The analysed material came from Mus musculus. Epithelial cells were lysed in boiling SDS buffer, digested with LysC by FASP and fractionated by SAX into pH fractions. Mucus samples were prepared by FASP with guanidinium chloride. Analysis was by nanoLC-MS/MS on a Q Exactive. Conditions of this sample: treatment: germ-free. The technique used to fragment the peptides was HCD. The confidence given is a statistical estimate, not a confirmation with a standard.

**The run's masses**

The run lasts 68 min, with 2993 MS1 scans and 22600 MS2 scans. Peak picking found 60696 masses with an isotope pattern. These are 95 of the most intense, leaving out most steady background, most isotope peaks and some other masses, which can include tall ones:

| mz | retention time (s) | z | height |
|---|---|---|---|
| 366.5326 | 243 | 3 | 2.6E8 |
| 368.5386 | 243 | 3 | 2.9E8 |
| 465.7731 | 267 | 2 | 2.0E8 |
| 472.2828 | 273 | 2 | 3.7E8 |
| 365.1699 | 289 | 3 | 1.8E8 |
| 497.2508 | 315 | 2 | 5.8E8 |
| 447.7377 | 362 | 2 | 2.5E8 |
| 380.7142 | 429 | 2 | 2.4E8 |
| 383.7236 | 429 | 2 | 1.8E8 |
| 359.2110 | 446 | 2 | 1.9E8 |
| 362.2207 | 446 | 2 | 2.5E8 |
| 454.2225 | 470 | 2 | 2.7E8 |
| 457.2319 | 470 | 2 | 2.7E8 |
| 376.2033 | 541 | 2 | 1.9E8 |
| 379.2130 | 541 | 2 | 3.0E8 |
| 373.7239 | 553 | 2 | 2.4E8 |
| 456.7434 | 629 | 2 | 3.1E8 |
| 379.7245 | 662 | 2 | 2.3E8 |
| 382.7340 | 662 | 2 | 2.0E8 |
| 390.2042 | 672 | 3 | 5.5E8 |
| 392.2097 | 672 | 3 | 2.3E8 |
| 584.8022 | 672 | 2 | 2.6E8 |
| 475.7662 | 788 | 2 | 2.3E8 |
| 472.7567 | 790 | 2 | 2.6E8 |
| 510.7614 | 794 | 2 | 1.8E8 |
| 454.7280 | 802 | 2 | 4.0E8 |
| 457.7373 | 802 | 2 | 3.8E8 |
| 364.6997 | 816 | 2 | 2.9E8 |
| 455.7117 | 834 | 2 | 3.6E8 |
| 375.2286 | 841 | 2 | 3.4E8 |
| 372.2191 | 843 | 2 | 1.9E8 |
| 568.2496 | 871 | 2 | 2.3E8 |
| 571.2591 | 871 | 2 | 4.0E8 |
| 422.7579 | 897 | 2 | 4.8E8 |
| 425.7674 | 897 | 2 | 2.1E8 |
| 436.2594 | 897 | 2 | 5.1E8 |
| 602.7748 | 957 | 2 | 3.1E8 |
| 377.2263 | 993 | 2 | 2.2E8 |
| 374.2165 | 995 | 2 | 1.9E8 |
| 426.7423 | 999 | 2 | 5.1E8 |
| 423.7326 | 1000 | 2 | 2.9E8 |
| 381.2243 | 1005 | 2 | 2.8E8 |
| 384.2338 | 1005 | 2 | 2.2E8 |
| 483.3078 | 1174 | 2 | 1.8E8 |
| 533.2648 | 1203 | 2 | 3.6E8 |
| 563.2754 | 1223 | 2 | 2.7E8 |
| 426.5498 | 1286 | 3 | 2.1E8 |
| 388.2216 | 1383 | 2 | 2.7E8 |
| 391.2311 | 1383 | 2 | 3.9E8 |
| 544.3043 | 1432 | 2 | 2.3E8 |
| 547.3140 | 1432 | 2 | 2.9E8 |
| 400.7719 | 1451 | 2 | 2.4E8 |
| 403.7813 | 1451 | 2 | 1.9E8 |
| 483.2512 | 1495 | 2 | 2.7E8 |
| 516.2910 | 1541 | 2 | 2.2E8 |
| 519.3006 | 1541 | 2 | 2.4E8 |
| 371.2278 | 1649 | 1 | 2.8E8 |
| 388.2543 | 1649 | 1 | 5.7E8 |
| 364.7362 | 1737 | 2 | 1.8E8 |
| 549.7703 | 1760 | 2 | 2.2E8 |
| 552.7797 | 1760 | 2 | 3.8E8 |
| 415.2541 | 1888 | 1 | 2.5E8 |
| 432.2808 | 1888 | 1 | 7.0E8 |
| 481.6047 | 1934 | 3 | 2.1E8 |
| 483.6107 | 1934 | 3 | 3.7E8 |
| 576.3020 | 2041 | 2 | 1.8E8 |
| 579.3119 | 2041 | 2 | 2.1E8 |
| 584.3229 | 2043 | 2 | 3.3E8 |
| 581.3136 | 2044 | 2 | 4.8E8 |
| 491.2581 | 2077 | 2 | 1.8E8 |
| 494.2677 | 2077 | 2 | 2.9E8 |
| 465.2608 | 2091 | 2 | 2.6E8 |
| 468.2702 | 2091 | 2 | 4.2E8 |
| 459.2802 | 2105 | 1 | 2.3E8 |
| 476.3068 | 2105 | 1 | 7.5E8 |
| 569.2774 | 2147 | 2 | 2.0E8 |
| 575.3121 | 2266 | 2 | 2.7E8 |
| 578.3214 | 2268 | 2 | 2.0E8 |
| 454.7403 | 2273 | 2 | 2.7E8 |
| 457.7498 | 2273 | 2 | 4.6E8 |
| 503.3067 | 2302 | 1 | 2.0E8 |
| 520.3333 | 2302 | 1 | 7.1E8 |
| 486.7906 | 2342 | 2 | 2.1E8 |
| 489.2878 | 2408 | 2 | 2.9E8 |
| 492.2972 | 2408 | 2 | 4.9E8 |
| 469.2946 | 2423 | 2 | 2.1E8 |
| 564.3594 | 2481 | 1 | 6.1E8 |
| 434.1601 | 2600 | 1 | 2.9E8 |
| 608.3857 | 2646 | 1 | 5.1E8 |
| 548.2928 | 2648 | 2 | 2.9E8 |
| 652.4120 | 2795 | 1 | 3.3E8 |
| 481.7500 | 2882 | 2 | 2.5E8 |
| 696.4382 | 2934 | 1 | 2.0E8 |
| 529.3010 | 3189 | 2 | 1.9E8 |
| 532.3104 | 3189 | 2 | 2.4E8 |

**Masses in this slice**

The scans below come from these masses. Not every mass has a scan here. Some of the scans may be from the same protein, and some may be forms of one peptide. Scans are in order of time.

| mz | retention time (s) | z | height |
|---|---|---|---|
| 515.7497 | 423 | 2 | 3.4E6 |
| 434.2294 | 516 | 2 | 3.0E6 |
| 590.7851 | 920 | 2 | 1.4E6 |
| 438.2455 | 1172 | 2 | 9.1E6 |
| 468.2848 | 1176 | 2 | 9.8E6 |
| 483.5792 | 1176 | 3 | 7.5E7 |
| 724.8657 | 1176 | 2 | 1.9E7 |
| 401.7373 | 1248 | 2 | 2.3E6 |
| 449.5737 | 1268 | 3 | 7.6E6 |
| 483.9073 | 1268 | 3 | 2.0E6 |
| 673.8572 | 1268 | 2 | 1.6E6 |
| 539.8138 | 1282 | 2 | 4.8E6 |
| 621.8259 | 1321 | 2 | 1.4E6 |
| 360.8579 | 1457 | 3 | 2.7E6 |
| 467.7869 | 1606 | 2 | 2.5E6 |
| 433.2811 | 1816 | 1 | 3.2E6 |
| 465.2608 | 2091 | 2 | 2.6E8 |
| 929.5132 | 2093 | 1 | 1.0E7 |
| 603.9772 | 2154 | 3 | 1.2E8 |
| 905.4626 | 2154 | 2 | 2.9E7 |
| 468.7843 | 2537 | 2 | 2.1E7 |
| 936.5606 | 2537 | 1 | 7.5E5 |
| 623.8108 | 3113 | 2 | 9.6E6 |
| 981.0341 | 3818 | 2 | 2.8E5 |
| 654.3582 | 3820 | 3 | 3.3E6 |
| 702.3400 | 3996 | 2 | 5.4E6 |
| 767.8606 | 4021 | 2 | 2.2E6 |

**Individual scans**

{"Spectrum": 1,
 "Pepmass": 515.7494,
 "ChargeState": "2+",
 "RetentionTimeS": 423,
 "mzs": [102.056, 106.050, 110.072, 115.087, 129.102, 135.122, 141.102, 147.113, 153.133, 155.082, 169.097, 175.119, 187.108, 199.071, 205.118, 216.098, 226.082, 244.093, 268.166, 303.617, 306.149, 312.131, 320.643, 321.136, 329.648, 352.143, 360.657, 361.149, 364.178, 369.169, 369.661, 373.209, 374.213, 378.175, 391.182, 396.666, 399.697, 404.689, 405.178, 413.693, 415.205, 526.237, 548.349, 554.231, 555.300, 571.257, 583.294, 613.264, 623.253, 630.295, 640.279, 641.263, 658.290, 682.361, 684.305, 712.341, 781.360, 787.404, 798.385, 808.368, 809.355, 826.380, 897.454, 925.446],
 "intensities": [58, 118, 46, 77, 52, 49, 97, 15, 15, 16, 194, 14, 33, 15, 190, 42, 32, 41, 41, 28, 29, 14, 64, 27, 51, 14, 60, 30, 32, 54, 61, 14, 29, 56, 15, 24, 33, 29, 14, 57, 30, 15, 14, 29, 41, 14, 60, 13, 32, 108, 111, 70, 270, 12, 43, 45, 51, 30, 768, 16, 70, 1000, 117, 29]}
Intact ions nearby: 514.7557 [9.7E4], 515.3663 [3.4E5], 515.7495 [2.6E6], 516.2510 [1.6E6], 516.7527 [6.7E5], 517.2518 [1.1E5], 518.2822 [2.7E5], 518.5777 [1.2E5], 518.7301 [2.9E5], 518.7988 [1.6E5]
Ion assignments:
ion	m/z
y1 +S	106.05
y2 +V	205.12
y4 +PA	373.21
y8	787.40
b2 +NE	244.09
b5 +NRG	571.26
b6 +S	658.29
b6(2+)	329.65
b7(2+) +P	378.18
b8 +A	826.38
b8(2+)	413.69
b9 +V	925.45
y2-H2O	187.11
b2-H2O	226.08
b5-NH3	554.23
b6-H2O	640.28
b6-NH3	641.26
b6-H2O(2+)	320.64
b6-NH3(2+)	321.14
b7-H2O(2+)	369.17
b7-NH3(2+)	369.66
b8-H2O	808.37
b8-NH3	809.36
b8-H2O(2+)	404.69
b8-NH3(2+)	405.18
a2	216.10
a6	630.30
a8	798.39
a9	897.45
internal PA-CO	141.10
internal PA	169.10
internal PAV	268.17
internal NRGS	415.21
imm E	102.06
Call: NENRGSPAVS - 99%
From: Mucin-2 (Fcgbp, E9Q9C6)

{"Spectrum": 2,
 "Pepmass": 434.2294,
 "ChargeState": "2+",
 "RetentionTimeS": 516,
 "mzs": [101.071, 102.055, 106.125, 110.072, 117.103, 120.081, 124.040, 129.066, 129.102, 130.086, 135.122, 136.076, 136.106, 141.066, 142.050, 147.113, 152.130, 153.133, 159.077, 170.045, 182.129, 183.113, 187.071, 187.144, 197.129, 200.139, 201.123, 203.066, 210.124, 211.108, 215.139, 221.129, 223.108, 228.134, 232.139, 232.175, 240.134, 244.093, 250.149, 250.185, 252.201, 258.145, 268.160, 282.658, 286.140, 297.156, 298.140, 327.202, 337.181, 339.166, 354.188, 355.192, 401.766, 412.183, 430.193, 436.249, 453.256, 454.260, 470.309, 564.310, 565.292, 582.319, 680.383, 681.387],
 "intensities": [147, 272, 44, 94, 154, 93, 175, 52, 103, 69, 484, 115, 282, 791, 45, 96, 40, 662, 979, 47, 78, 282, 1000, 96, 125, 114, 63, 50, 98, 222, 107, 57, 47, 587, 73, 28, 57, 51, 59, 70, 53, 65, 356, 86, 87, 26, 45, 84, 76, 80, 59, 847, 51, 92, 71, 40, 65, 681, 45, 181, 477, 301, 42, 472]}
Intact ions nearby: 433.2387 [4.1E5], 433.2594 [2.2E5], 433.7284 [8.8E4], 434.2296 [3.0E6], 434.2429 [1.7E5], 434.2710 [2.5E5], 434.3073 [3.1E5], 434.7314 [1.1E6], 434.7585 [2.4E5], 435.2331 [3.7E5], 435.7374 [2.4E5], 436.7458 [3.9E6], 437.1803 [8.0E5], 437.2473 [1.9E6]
Ion assignments:
ion	m/z
y1 +K(+6.02)	153.13
y2 +D	268.16
y3 +S	355.19
y4 +V	454.26
y5 +Q	582.32
y6 +V	681.39
b2 +GE	187.07
b3 +V	286.14
y1-H2O	135.12
y1-NH3	136.11
y2-H2O	250.15
y3-H2O	337.18
y4-H2O	436.25
y5-H2O	564.31
y5-NH3	565.29
y5-H2O(2+)	282.66
a2	159.08
a3	258.15
internal VQ-CO	200.14
internal SD	203.07
internal VQ	228.13
internal VQV	327.20
internal QVSD	430.19
imm Q	101.07
imm E	102.06
Call: GEVQVSDK(+6.02) - 99%
From: Ribosome maturation protein SBDS (Sbds, P70122)

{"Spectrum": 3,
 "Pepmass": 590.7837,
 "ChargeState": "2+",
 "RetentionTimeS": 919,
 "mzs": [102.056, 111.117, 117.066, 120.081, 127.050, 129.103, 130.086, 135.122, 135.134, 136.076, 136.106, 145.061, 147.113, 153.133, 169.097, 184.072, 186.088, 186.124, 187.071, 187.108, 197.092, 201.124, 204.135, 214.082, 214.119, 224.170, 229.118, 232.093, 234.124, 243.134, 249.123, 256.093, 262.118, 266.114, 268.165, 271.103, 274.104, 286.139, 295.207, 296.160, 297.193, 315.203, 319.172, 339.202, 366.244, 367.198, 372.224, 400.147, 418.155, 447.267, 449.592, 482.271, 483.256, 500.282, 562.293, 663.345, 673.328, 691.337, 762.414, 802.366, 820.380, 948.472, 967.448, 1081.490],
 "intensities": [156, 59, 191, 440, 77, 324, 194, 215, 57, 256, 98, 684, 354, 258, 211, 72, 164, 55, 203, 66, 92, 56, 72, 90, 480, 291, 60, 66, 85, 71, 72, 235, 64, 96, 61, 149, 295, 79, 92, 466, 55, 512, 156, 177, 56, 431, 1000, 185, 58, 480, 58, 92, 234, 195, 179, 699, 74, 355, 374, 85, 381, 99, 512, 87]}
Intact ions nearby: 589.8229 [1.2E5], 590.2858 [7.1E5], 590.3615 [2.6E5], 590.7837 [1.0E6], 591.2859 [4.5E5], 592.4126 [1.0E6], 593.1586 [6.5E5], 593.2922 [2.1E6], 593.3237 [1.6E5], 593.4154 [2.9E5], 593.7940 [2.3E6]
Ion assignments:
ion	m/z
y1 +K	147.11
y2 +G	204.14
y4 +SR	447.27
y5 +D	562.29
y6 +E	691.34
y7 +E	820.38
y8 +F	967.45
y9 +N	1081.49
b2 +VN	214.12
y1-H2O	129.10
y1-NH3	130.09
y2-NH3	187.11
y6-H2O	673.33
y7-H2O	802.37
b2-NH3	197.09
a2	186.12
imm E	102.06
imm F	120.08
Call: VNFEEDSRGK - 99%
From: Protein transport protein Sec31A (Sec31a, Q3UPL0)

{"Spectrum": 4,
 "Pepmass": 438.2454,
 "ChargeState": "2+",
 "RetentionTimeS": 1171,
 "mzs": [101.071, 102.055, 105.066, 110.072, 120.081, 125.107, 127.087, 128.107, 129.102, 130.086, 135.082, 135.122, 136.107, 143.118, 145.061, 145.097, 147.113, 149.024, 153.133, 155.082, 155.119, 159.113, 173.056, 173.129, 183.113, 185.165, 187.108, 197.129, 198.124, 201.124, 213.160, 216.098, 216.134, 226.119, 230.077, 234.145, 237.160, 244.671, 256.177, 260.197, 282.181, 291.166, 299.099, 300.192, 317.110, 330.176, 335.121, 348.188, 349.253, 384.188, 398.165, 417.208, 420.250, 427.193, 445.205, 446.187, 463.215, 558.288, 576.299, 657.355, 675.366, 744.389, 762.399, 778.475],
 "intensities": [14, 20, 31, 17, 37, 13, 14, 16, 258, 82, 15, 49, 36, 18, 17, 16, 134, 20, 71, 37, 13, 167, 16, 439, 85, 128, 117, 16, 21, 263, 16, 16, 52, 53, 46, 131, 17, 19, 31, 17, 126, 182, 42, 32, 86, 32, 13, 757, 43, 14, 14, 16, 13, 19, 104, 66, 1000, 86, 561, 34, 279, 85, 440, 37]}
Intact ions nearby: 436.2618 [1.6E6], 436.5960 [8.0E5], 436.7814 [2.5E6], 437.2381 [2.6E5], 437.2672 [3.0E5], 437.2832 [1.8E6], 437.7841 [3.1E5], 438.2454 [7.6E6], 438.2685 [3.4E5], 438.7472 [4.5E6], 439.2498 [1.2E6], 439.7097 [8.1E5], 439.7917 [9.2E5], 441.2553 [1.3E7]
Ion assignments:
ion	m/z
y1 +K	147.11
y2 +S	234.15
y3 +G	291.17
y4 +G	348.19
y5 +N(+0.98)	463.22
y6 +I	576.30
y7 +V	675.37
y8 +S	762.40
b2 +IS	201.12
b3 +V	300.19
y1-H2O	129.10
y1-NH3	130.09
y2-H2O	216.13
y4-H2O	330.18
y5-H2O	445.21
y5-NH3	446.19
y6-H2O	558.29
y7-H2O	657.36
y8-H2O	744.39
b2-H2O	183.11
b3-H2O	282.18
a2	173.13
internal GS	145.06
internal SV-CO	159.11
internal N(+0.98)G	173.06
internal VI-CO	185.17
internal SV	187.11
internal VI	213.16
internal N(+0.98)GG	230.08
internal N(+0.98)GGS	317.11
Call: ISVIN(+0.98)GGSK - 99%
From: Mucin-2 (Fcgbp, E9Q9C6)

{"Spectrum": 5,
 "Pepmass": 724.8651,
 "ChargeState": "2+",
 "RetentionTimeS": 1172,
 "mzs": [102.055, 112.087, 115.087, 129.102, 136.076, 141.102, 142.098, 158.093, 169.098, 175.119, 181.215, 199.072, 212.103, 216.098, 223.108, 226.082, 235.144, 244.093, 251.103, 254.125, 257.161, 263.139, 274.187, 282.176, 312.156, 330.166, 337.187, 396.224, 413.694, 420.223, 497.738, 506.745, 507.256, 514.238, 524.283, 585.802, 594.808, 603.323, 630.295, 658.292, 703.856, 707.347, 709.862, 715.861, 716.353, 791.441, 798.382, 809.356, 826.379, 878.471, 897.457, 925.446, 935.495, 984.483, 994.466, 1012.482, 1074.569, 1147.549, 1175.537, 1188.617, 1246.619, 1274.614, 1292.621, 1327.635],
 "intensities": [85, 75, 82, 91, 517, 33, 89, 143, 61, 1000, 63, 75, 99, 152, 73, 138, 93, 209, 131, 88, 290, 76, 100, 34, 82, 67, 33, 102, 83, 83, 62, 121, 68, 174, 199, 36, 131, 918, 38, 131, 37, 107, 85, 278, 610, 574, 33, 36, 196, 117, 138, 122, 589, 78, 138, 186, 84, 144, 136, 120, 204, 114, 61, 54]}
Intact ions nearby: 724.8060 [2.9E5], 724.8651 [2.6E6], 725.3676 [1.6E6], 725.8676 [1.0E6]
Compared with scan 1, the neutral mass is about 418.23 Da heavier. Recurring here: scan 1's b2, b6, b8, b8(2+) and b9. Shifted by that mass: scan 1's y1 to 524.28 (y4 here), y4 to 791.44 (y7 here).
Ion assignments:
ion	m/z
y1 +R	175.12
y2 +V	274.19
y4 +SY	524.28
y7 +PAV	791.44
y7(2+)	396.22
y8 +S	878.47
y9 +G	935.50
y11(2+) +NR	603.32
b2 +NE	244.09
b4 +NR	514.24
b6 +GS	658.29
b8 +PA	826.38
b8(2+)	413.69
b9 +V	925.45
b10 +S	1012.48
b10(2+)	506.75
b11 +Y	1175.54
b12 +V	1274.61
y1-NH3	158.09
y2-NH3	257.16
y3-NH3	420.22
y4-NH3	507.26
y10-NH3	1074.57
y11-NH3	1188.62
y11-NH3(2+)	594.81
b2-H2O	226.08
b8-NH3	809.36
b10-H2O	994.47
b10-H2O(2+)	497.74
a2	216.10
a6	630.30
a8	798.38
a9	897.46
a10	984.48
a11	1147.55
a12	1246.62
precursor-H2O(2+)	715.86
precursor-NH3(2+)	716.35
internal PA-CO	141.10
internal PA	169.10
internal SY-CO	223.11
internal YV-CO	235.14
internal SY	251.10
internal YV	263.14
imm E	102.06
imm R-NH3	112.09
imm Y	136.08
Call: NENRGSPAVSYVR - 99%
From: Mucin-2 (Fcgbp, E9Q9C6)

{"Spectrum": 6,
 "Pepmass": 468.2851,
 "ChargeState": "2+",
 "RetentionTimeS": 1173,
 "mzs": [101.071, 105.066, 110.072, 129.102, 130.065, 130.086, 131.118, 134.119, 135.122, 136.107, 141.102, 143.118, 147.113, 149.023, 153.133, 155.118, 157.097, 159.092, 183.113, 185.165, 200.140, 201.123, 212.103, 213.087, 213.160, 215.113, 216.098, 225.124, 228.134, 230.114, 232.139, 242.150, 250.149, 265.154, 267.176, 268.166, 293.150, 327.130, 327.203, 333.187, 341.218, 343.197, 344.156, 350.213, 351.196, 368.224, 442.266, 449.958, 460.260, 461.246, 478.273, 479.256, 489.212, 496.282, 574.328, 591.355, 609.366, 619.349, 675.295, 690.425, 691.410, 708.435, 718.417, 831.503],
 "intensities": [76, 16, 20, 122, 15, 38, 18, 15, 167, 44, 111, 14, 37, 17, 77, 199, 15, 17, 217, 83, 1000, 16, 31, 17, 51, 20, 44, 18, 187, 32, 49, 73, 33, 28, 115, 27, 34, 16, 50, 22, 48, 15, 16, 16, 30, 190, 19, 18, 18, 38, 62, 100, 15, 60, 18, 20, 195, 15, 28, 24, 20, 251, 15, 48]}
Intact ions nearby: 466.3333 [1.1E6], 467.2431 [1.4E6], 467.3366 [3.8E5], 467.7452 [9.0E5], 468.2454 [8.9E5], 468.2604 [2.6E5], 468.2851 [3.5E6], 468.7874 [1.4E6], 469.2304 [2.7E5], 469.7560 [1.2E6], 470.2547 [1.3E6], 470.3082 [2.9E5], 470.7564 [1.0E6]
Ion assignments:
ion	m/z
y1 +K(+6.02)	153.13
y2 +N	267.18
y3 +T	368.22
y4 +Q	496.28
y5 +L	609.37
y6 +V	708.44
b2 +NI	228.13
b3 +V	327.20
y1-H2O	135.12
y1-NH3	136.11
y2-NH3	250.15
y3-H2O	350.21
y3-NH3	351.20
y4-H2O	478.27
y4-NH3	479.26
y5-H2O	591.36
y6-H2O	690.43
y6-NH3	691.41
a2	200.14
internal IV-CO	185.17
internal QT-H2O	212.10
internal IV	213.16
internal TN	216.10
internal QT	230.11
internal LQ	242.15
internal VLQ	341.22
internal LQT	343.20
internal QTN	344.16
internal VLQT	442.27
imm Q	101.07
Call: NIVLQTNK(+6.02) - 99%
From: Mucin-2 (Fcgbp, E9Q9C6)

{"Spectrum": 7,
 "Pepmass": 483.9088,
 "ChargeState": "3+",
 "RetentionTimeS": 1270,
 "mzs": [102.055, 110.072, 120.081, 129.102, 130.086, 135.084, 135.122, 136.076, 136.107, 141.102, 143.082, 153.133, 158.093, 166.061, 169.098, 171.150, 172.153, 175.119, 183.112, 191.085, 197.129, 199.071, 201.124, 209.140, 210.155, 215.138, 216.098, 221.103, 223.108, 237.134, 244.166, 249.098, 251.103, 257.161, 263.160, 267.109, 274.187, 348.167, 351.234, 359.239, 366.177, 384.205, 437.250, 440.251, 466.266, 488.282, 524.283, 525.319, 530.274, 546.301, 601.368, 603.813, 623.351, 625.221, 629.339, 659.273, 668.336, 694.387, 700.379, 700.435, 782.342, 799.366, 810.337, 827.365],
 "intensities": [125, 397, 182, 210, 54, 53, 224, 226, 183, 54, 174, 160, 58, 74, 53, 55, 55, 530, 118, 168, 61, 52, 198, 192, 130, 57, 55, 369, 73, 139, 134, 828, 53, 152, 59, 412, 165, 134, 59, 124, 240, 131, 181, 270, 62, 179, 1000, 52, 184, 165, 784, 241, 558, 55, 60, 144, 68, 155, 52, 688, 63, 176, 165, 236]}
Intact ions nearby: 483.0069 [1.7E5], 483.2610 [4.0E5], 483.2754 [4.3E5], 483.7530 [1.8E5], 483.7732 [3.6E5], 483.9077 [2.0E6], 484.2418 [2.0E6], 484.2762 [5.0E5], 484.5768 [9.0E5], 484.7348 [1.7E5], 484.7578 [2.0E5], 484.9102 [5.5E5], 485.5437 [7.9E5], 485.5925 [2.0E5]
Relative to scan 5, this peptide measures about 0.99 Da heavier. Recurring here: that scan's y1, y2 and y4. Shifted by that mass, divided by the ion's charge: that scan's b6 to 659.27, b8 to 827.37, y11(2+) to 603.81.
Ion assignments:
ion	m/z
y1 +R	175.12
y2 +V	274.19
y3 +Y	437.25
y4 +S	524.28
y5 +V	623.35
y6 +A	694.39
y10(2+)	546.30
y11(2+) +N(+0.98)	603.81
y12(2+) +E	668.34
b6	659.27
b8 +PA	827.37
y1-NH3	158.09
y2-NH3	257.16
b8-NH3	810.34
a2	216.10
a8	799.37
imm E	102.06
imm Y	136.08
Call: NEN(+0.98)RGSPAVSYVR - 98%
From: Mucin-2 (Fcgbp, E9Q9C6)

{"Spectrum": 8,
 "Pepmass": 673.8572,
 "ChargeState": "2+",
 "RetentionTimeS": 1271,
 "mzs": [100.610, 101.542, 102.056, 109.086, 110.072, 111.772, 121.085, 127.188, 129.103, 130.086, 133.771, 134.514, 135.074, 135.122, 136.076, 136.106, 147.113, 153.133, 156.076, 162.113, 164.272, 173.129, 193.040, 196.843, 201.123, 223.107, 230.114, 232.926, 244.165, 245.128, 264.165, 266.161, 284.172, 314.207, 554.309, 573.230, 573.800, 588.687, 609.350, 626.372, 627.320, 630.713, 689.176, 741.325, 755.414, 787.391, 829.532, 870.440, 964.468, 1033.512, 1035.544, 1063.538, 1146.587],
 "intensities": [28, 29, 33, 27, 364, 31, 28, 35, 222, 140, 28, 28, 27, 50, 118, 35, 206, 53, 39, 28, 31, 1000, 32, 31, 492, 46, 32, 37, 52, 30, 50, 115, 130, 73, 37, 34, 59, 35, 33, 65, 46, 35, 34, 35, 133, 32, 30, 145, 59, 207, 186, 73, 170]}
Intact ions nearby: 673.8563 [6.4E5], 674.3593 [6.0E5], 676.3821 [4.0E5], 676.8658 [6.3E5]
Ion assignments:
ion	m/z
y1 +K	147.11
y2 +H	284.17
y5 +RSV	626.37
y6 +E	755.41
y7 +D	870.44
y8 +Y	1033.51
y9 +L	1146.59
y9(2+)	573.80
b2 +SI	201.12
b3 +L	314.21
b8	964.47
b9 +V	1063.54
y1-H2O	129.10
y1-NH3	130.09
y2-H2O	266.16
y5-NH3	609.35
a2	173.13
a9	1035.54
imm E	102.06
imm H	110.07
imm Y	136.08
Call: SILYDERSVHK - 99%
From: Proteasome subunit alpha type-2 (Psma2, P49722)

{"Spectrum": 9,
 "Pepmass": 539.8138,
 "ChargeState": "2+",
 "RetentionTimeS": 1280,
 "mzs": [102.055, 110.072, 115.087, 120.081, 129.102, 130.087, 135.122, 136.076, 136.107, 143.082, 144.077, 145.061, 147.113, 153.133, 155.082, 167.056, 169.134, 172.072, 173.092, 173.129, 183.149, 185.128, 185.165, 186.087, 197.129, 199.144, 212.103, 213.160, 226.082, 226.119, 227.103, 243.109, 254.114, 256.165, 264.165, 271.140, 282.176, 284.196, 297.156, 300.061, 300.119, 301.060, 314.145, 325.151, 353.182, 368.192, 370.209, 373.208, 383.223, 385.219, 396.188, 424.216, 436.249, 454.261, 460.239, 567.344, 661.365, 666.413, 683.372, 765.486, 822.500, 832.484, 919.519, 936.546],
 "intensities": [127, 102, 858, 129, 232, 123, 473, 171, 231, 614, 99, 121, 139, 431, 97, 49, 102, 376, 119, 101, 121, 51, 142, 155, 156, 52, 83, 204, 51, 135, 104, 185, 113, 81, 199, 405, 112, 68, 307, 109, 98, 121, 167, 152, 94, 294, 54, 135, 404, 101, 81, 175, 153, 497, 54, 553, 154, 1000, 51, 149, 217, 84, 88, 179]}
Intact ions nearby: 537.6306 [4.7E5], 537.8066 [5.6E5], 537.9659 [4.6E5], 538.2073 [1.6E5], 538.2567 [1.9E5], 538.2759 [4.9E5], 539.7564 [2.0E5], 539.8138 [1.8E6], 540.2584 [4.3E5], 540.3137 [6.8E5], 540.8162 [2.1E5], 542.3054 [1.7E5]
Ion assignments:
ion	m/z
y1 +K(+6.02)	153.13
y2 +E	282.18
y3 +T	383.22
y4 +A	454.26
y5 +L	567.34
y6 +V	666.41
y7 +V	765.49
y8 +G	822.50
y9 +N	936.55
b2 +AA	143.08
b4 +NG	314.15
y1-H2O	135.12
y1-NH3	136.11
y2-H2O	264.17
y4-H2O	436.25
y9-NH3	919.52
b5-NH3	396.19
a2	115.09
internal NG-CO	144.08
internal AT-H2O	155.08
internal NG	172.07
internal AT	173.09
internal LA	185.13
internal VL-CO	185.17
internal AN	186.09
internal VV	199.14
internal VL	213.16
internal ANG	243.11
internal GVV	256.17
internal NGV	271.14
internal VLA	284.20
internal NGVV	370.21
imm E	102.06
Call: AANGVVLATEK(+6.02) - 99%
From: Proteasome subunit alpha type-2 (Psma2, P49722)

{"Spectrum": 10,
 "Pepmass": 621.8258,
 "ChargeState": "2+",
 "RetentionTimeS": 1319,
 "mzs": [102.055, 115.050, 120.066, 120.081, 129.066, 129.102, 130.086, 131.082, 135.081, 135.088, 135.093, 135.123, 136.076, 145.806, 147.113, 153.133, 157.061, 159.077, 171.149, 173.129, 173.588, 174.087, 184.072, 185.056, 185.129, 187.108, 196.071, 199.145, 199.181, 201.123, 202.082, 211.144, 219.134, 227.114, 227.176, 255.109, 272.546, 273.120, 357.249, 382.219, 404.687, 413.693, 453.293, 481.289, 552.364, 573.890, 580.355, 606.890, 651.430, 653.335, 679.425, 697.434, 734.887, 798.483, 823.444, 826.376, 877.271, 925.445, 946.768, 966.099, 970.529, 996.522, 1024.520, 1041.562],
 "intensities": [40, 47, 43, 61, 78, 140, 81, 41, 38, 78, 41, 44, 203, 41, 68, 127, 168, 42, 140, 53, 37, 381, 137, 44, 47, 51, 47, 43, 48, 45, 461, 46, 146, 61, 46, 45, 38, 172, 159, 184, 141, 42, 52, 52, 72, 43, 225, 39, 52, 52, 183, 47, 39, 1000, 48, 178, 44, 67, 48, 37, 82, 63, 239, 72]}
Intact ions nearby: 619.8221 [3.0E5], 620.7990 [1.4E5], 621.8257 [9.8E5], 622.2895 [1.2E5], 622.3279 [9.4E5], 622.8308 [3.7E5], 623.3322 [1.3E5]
Ion assignments:
ion	m/z
y1 +T	120.07
y2 +V	219.13
y7	798.48
y9 +GD	970.53
y10 +A	1041.56
b2 +NS	202.08
b3 +A	273.12
b8	826.38
b8(2+)	413.69
b9 +V	925.45
b10 +V	1024.52
y1-H2O	102.06
y2-H2O	201.12
b2-H2O	184.07
b2-NH3	185.06
b3-H2O	255.11
b8-H2O(2+)	404.69
a2	174.09
a10	996.52
internal AG	129.07
internal SA-CO	131.08
internal SA	159.08
internal VV-CO	171.15
internal VV	199.15
internal PQR	382.22
internal PQRV	481.29
internal PQRVV	580.36
internal PQRVVV	679.43
Call: NSAGDPQRVVVT - 99%
From: Mucin-2 (Fcgbp, E9Q9C6)

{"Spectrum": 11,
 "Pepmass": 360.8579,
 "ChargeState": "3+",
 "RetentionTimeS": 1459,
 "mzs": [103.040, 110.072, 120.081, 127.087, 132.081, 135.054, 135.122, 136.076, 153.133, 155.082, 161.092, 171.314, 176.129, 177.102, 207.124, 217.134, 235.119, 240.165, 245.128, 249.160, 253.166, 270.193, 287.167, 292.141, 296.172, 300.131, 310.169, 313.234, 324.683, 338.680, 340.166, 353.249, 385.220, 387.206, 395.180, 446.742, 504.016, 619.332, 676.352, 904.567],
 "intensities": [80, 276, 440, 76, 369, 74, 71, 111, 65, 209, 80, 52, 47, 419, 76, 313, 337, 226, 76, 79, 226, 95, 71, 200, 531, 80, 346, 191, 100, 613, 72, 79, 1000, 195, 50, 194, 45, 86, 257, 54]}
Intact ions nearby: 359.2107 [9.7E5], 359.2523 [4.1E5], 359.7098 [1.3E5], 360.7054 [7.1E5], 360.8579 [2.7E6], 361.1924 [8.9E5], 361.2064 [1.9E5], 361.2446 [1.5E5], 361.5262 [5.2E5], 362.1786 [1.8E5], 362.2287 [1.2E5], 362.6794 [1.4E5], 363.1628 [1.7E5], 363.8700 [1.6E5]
Ion assignments:
ion	m/z
y2 +AA	161.09
b2 +IR	270.19
b3 +D	385.22
b5 +PH	619.33
b5(2+)	310.17
b6 +G	676.35
b6(2+)	338.68
b7(2+) +P	387.21
b2-NH3	253.17
b2-NH3(2+)	127.09
internal GP	155.08
internal PH-CO	207.12
internal PF-CO	217.13
internal PH	235.12
internal PF	245.13
internal PHG	292.14
imm H	110.07
imm F	120.08
Call: IRDPHGPFAA - 99%
From: Mucin-2 (Fcgbp, E9Q9C6)

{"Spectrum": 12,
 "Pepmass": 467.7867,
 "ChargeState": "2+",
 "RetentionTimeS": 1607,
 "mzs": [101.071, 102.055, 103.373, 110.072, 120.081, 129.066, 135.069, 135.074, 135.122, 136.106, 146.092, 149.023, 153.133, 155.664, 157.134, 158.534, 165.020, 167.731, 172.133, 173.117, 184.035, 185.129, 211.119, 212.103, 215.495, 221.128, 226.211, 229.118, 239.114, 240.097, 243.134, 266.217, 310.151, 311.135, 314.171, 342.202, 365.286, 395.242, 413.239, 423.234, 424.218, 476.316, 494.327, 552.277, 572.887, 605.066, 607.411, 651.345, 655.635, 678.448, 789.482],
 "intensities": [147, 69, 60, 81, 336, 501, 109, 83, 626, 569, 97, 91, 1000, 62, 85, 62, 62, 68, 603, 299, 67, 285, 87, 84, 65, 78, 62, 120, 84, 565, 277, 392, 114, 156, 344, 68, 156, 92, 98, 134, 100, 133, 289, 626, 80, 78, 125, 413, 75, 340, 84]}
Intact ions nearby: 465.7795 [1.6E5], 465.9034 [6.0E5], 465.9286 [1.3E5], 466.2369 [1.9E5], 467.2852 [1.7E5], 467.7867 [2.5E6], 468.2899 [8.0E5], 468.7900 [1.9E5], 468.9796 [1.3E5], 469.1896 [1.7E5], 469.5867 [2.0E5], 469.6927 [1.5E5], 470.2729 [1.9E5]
Ion assignments:
ion	m/z
y1 +K(+6.02)	153.13
y2 +I	266.22
y3 +V	365.29
y4 +E	494.33
y5 +L	607.41
y6 +A	678.45
y1-H2O	135.12
y1-NH3	136.11
y4-H2O	476.32
y7-NH3	789.48
y7-NH3(2+)	395.24
b2-H2O	239.11
b2-NH3	240.10
b3-H2O	310.15
b3-NH3	311.14
b4-H2O	423.23
b4-NH3	424.22
b5-H2O	552.28
b6-H2O	651.35
a1	101.07
internal AL-CO	157.13
internal AL	185.13
internal EV	229.12
internal LE	243.13
internal ALE	314.17
internal LEV	342.20
internal ALEV	413.24
imm E	102.06
Call: QQALEVIK(+6.02) - 99%
From: Ribosome maturation protein SBDS (Sbds, P70122)

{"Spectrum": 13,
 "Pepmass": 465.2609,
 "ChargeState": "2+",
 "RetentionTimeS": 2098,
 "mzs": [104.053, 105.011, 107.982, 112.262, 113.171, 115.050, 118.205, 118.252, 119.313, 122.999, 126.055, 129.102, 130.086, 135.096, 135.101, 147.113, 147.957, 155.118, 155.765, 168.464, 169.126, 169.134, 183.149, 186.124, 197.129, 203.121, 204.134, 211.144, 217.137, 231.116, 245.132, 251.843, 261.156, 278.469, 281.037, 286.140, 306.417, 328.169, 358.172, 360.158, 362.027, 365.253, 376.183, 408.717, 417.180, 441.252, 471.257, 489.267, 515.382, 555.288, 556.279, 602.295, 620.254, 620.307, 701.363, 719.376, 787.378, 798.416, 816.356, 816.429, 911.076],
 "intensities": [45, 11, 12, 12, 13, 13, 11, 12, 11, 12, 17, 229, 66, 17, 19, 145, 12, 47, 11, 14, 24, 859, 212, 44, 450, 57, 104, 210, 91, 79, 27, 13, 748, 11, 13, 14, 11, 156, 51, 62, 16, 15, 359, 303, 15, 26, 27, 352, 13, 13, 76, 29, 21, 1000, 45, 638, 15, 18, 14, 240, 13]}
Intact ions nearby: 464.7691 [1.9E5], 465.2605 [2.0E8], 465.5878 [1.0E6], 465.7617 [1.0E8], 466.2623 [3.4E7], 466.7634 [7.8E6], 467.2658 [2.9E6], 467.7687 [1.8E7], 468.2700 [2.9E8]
Ion assignments:
ion	m/z
y1 +K	147.11
y2 +G	204.13
y3 +G	261.16
y4 +D	376.18
y5 +L	489.27
y6 +M	620.31
y7 +V	719.38
y8 +P	816.43
y8(2+)	408.72
b2 +LP	211.14
b4 +VM	441.25
y1-H2O	129.10
y1-NH3	130.09
y2-H2O	186.12
y4-H2O	358.17
y5-H2O	471.26
y6-H2O	602.30
y7-H2O	701.36
y8-H2O	798.42
a2	183.15
internal GG	115.05
internal PV-CO	169.13
internal PV	197.13
internal VM-CO	203.12
internal ML-CO	217.14
internal VM	231.12
internal ML	245.13
internal LDG	286.14
internal PVM	328.17
internal MLD	360.16
internal MLDG	417.18
internal PVMLD	556.28
imm M	104.05
Call: LPVMLDGGK - 99%
From: Mucin-2 (Fcgbp, E9Q9C6)

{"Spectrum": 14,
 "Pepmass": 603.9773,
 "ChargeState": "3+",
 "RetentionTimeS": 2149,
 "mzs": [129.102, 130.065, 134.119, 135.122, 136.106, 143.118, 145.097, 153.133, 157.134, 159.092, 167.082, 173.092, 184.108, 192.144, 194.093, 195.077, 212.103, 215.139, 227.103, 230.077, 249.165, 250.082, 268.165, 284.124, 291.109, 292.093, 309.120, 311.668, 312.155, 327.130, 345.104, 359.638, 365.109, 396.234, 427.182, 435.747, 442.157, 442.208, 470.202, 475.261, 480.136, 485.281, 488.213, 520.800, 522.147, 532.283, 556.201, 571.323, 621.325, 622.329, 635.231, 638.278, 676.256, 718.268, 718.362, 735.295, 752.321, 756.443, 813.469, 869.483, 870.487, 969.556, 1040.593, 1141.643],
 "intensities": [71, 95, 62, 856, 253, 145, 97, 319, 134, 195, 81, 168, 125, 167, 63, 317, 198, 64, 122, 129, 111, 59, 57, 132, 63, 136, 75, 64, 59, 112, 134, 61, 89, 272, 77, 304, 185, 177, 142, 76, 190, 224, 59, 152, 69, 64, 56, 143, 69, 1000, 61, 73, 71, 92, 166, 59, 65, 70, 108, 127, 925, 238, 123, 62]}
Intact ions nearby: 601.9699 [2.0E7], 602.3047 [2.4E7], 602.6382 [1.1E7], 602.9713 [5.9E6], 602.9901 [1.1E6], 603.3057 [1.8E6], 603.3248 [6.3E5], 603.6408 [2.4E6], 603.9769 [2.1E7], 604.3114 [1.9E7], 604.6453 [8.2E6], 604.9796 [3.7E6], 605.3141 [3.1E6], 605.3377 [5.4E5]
Ion assignments:
ion	m/z
y1 +K(+6.02)	153.13
y3 +GW	396.23
y5 +PE	622.33
y5(2+)	311.67
y6 +K(+6.02)	756.44
y7 +G	813.47
y8 +G	870.49
y8(2+)	435.75
y9 +V	969.56
y9(2+)	485.28
y10 +A	1040.59
y10(2+)	520.80
y11 +T	1141.64
y11(2+)	571.32
b2 +NP	212.10
b5 +NDD	556.20
y1-H2O	135.12
y1-NH3	136.11
b2-H2O	194.09
b2-NH3	195.08
b3-NH3	309.12
b7-H2O	752.32
a2	184.11
internal TA-CO	145.10
internal TA	173.09
internal GK(+6.02)	192.14
internal LT	215.14
internal PE	227.10
internal ND	230.08
internal GGK(+6.02)	249.17
internal PEG	284.12
internal PND	327.13
internal NDD	345.10
internal PNDD	442.16
internal PEGW	470.20
imm W	159.09
Call: NPNDDLTAVGGK(+6.02)PEGWK(+6.02) - 99%
From: Mucin-2 (Fcgbp, E9Q9C6)

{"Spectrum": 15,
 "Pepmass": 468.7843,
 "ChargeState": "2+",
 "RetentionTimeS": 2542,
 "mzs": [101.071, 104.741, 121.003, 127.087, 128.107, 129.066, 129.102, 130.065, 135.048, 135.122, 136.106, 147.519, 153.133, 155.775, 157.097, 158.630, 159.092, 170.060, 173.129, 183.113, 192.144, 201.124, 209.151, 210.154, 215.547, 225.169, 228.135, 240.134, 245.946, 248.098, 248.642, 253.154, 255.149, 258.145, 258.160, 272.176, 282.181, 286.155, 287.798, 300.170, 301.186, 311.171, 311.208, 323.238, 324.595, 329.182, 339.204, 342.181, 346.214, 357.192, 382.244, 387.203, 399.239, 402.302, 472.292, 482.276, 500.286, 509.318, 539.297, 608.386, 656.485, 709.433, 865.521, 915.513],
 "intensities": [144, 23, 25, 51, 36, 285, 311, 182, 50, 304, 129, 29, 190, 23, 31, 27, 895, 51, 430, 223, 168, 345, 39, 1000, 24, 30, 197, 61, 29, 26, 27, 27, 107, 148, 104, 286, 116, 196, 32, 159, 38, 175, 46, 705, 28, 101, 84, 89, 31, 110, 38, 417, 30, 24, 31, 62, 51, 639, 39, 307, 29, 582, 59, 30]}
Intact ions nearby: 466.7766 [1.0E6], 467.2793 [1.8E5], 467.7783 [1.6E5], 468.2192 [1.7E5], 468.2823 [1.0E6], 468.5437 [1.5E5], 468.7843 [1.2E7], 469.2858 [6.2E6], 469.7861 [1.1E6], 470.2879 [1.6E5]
Ion assignments:
ion	m/z
y1 +K(+6.02)	153.13
y2 +G	210.15
y3 +L	323.24
y4 +W	509.32
y5 +V	608.39
y6 +T	709.43
y8 +GV	865.52
b2 +AG	129.07
b3 +V	228.14
b4 +T	329.18
y1-H2O	135.12
y1-NH3	136.11
y2-H2O	192.14
y6-H2O(2+)	346.21
b4-H2O	311.17
a2	101.07
a4	301.19
internal GV-CO	129.10
internal GV	157.10
internal VT-CO	173.13
internal VT-H2O	183.11
internal VT	201.12
internal GVT-H2O	240.13
internal GVT	258.15
internal VW-CO	258.16
internal WL-CO	272.18
internal VW	286.16
internal WL	300.17
internal WLG	357.19
internal TVW	387.20
internal VWL	399.24
internal TVWL	500.29
imm W	159.09
Call: AGVTVWLGK(+6.02) - 99%
From: Mucin-2 (Fcgbp, E9Q9C6)

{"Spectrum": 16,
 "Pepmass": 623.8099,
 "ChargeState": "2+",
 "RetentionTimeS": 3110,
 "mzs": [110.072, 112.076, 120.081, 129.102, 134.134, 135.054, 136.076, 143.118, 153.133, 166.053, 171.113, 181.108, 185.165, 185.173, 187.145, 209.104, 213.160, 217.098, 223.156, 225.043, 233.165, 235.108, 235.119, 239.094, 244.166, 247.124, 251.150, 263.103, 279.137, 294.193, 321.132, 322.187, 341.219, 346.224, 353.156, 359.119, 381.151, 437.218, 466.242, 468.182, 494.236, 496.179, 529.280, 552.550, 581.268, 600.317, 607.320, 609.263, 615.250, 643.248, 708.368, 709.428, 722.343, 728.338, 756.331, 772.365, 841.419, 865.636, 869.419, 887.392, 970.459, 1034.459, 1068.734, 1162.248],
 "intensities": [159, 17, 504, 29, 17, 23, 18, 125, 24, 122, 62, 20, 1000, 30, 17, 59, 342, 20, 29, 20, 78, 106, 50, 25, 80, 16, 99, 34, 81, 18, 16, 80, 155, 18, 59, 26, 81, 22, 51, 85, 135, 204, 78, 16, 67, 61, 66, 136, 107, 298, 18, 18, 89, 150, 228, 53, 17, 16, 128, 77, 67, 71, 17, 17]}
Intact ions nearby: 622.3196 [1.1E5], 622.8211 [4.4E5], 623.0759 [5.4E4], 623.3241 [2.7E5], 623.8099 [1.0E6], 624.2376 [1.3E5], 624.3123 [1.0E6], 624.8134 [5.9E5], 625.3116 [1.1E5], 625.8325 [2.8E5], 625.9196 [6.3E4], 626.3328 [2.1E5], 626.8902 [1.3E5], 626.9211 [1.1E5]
Ion assignments:
ion	m/z
y1 +M(+15.99)	166.05
y2 +L	279.14
y4 +HI	529.28
y5 +A	600.32
y7 +GD	772.37
y8 +D	887.39
y9 +F	1034.46
b2 +VL	213.16
y7-CH4SO	708.37
y9-CH4SO	970.46
a2	185.17
internal AH-CO	181.11
internal AH	209.10
internal HI-CO	223.16
internal FD-CO	235.11
internal HI	251.15
internal FD	263.10
internal AHI	322.19
internal DGDA	359.12
internal GDAH	381.15
imm H	110.07
imm F	120.08
Call: VLFDGDAHILM(+15.99) - 99%
From: Mucin-2 (Fcgbp, E9Q9C6)

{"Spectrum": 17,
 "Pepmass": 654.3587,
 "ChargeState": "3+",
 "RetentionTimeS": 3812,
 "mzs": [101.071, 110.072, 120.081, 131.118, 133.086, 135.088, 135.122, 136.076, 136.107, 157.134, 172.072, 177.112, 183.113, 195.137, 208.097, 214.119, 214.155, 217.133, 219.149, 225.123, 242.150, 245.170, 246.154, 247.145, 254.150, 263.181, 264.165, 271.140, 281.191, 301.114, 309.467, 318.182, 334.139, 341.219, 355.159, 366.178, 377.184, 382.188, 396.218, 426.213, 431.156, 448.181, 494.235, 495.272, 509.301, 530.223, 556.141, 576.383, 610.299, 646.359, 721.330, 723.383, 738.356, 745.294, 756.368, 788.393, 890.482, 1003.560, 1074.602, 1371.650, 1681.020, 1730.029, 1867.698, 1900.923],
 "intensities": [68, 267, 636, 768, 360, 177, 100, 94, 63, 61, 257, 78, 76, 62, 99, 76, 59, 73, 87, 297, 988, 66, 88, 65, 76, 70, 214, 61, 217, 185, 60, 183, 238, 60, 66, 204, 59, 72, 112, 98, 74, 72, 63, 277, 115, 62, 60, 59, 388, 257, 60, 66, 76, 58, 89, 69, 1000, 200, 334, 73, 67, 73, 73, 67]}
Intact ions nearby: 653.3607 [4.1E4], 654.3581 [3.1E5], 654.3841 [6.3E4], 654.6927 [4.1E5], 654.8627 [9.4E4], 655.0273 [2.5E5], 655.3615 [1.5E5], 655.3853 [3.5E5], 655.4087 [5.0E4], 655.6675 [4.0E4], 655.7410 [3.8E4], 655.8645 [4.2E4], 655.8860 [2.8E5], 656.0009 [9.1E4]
Ion assignments:
ion	m/z
y2 +QK(+6.02)	281.19
y3 +D	396.22
y4 +L	509.30
y5 +H	646.36
y7 +PF	890.48
y8 +L	1003.56
y9 +A	1074.60
b2 +LQ	242.15
b3 +V	341.22
b7	788.39
y1-H2O	135.12
y1-NH3	136.11
y2-H2O	263.18
y2-NH3	264.17
b2-NH3	225.12
a2	214.16
internal NG	172.07
internal VN	214.12
internal FV-CO	219.15
internal FV	247.15
internal VNG	271.14
internal NGE	301.11
internal FVA	318.18
internal GEF	334.14
internal HLD	366.18
internal PFH	382.19
internal NGEF	448.18
internal HLDQ	494.24
internal LPFH	495.27
internal PFHLD	610.30
internal PFHLDQ	738.36
imm Q	101.07
imm H	110.07
imm F	120.08
Call: LQVNGEFVALPFHLDQK(+6.02) - 99%
From: Mucin-2 (Fcgbp, E9Q9C6)

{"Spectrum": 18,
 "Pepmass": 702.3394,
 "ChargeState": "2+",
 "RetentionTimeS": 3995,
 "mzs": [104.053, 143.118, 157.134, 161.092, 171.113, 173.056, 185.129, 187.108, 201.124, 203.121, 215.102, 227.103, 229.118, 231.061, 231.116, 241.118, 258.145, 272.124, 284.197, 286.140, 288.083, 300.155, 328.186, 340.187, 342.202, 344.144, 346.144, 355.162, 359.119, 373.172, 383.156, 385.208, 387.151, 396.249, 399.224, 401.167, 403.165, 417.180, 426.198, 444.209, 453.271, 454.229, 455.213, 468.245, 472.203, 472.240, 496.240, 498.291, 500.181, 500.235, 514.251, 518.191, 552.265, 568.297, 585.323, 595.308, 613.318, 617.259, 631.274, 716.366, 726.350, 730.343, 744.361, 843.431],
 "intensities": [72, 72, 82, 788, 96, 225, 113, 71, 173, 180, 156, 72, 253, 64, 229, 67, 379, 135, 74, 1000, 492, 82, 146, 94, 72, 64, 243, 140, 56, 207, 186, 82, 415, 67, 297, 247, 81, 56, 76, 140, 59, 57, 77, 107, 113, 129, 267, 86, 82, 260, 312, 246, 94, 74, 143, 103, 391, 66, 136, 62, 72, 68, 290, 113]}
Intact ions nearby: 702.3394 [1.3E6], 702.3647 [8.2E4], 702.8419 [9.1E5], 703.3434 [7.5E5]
Ion assignments:
ion	m/z
y2 +AA	161.09
b2 +DG	173.06
b3 +L	286.14
b4 +L	399.22
b5 +D	514.25
b6 +V	613.32
b7 +M	744.36
b8 +V	843.43
b5-H2O	496.24
b6-H2O	595.31
b7-H2O	726.35
a3	258.15
a6	585.32
a7	716.37
internal VGD	272.12
internal GLL	284.20
internal GDD	288.08
internal DLA	300.16
internal LDV	328.19
internal LLD	342.20
internal DDL	344.14
internal DVM	346.14
internal VGDD	387.15
internal GDDL	401.17
internal MVGD	403.17
imm M	104.05
Call: DGLLDVMVGDDLAA - 99%
From: Mucin-2 (Fcgbp, E9Q9C6)

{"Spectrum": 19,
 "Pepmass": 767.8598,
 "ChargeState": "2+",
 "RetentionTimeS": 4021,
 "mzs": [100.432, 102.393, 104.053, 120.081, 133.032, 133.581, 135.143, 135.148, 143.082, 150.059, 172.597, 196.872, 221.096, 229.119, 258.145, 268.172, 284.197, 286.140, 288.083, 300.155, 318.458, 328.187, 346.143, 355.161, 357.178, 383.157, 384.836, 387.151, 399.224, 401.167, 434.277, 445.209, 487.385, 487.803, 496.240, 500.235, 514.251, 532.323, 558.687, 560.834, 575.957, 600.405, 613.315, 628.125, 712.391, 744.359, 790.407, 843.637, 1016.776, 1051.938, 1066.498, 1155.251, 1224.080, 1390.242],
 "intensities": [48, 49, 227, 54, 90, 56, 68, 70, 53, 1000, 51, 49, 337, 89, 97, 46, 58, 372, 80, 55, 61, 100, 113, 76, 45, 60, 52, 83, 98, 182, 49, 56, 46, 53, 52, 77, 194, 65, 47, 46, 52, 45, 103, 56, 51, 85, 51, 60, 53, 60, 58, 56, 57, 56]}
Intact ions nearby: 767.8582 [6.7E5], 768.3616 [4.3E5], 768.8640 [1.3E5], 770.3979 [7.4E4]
Relative to scan 18, this peptide measures about 131.04 Da heavier. Recurring here: that scan's b3, b4, b5, b6 and b7.
Ion assignments:
ion	m/z
y1 +M	150.06
y2 +A	221.10
b3 +DGL	286.14
b4 +L	399.22
b5 +D	514.25
b6 +V	613.32
b7 +M	744.36
b5-H2O	496.24
a3	258.15
internal AA	143.08
internal LD	229.12
internal GLL	284.20
internal GDD	288.08
internal DLA	300.16
internal LDV	328.19
internal DVM	346.14
internal VGDD	387.15
internal GDDL	401.17
internal DVMV	445.21
imm M	104.05
Call: DGLLDVMVGDDLAAM - 99%
From: Mucin-2 (Fcgbp, E9Q9C6)

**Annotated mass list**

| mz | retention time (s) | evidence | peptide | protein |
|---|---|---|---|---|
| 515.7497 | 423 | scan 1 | NENRGSPAVS | Fcgbp |
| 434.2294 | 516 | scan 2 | GEVQVSDK(+6.02) | Sbds |
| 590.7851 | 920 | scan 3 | VNFEEDSRGK | Sec31a |
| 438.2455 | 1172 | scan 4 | ISVIN(+0.98)GGSK | Fcgbp |
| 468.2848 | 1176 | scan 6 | NIVLQTNK(+6.02) | Fcgbp |
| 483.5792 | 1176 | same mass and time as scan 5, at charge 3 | NENRGSPAVSYVR | Fcgbp |
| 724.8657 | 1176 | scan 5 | NENRGSPAVSYVR | Fcgbp |
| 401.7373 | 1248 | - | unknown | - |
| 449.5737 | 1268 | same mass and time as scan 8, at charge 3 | SILYDERSVHK | Psma2 |
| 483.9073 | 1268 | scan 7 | NEN(+0.98)RGSPAVSYVR | Fcgbp |
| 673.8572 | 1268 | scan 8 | SILYDERSVHK | Psma2 |
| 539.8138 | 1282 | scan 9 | AANGVVLATEK(+6.02) | Psma2 |
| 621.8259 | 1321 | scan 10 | NSAGDPQRVVVT | Fcgbp |
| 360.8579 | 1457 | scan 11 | IRDPHGPFAA | Fcgbp |
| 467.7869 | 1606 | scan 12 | QQALEVIK(+6.02) | Sbds |
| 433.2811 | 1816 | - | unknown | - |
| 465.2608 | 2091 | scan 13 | LPVMLDGGK | Fcgbp |
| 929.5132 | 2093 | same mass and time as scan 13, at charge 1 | LPVMLDGGK | Fcgbp |
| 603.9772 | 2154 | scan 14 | NPNDDLTAVGGK(+6.02)PEGWK(+6.02) | Fcgbp |
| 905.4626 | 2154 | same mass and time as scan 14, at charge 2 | NPNDDLTAVGGK(+6.02)PEGWK(+6.02) | Fcgbp |
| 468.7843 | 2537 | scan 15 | AGVTVWLGK(+6.02) | Fcgbp |
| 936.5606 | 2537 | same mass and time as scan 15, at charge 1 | AGVTVWLGK(+6.02) | Fcgbp |
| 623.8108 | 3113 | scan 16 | VLFDGDAHILM(+15.99) | Fcgbp |
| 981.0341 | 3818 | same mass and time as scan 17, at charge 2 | LQVNGEFVALPFHLDQK(+6.02) | Fcgbp |
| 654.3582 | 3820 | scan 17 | LQVNGEFVALPFHLDQK(+6.02) | Fcgbp |
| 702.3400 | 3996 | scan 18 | DGLLDVMVGDDLAA | Fcgbp |
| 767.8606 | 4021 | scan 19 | DGLLDVMVGDDLAAM | Fcgbp |

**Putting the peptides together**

- Scans 1, 4, 5, 6, 7, 10, 11, 13, 14, 15, 16, 17, 18 and 19: 13 peptides of Mucin-2 (Fcgbp, E9Q9C6). These scans cover residues 922-930, 1301-1313, 1352-1360, 1731-1747, 1797-1813, 2080-2091, 2129-2136, 2140-2150, 2231-2240 and 2522-2545 of its 2583 residues.
- Scans 2 and 12: 2 peptides of Ribosome maturation protein SBDS (Sbds, P70122). These scans cover residues 91-98 and 152-159 of its 250 residues.
- Scans 8 and 9: 2 peptides of Proteasome subunit alpha type-2 (Psma2, P49722). These scans cover residues 40-50 and 54-64 of its 234 residues.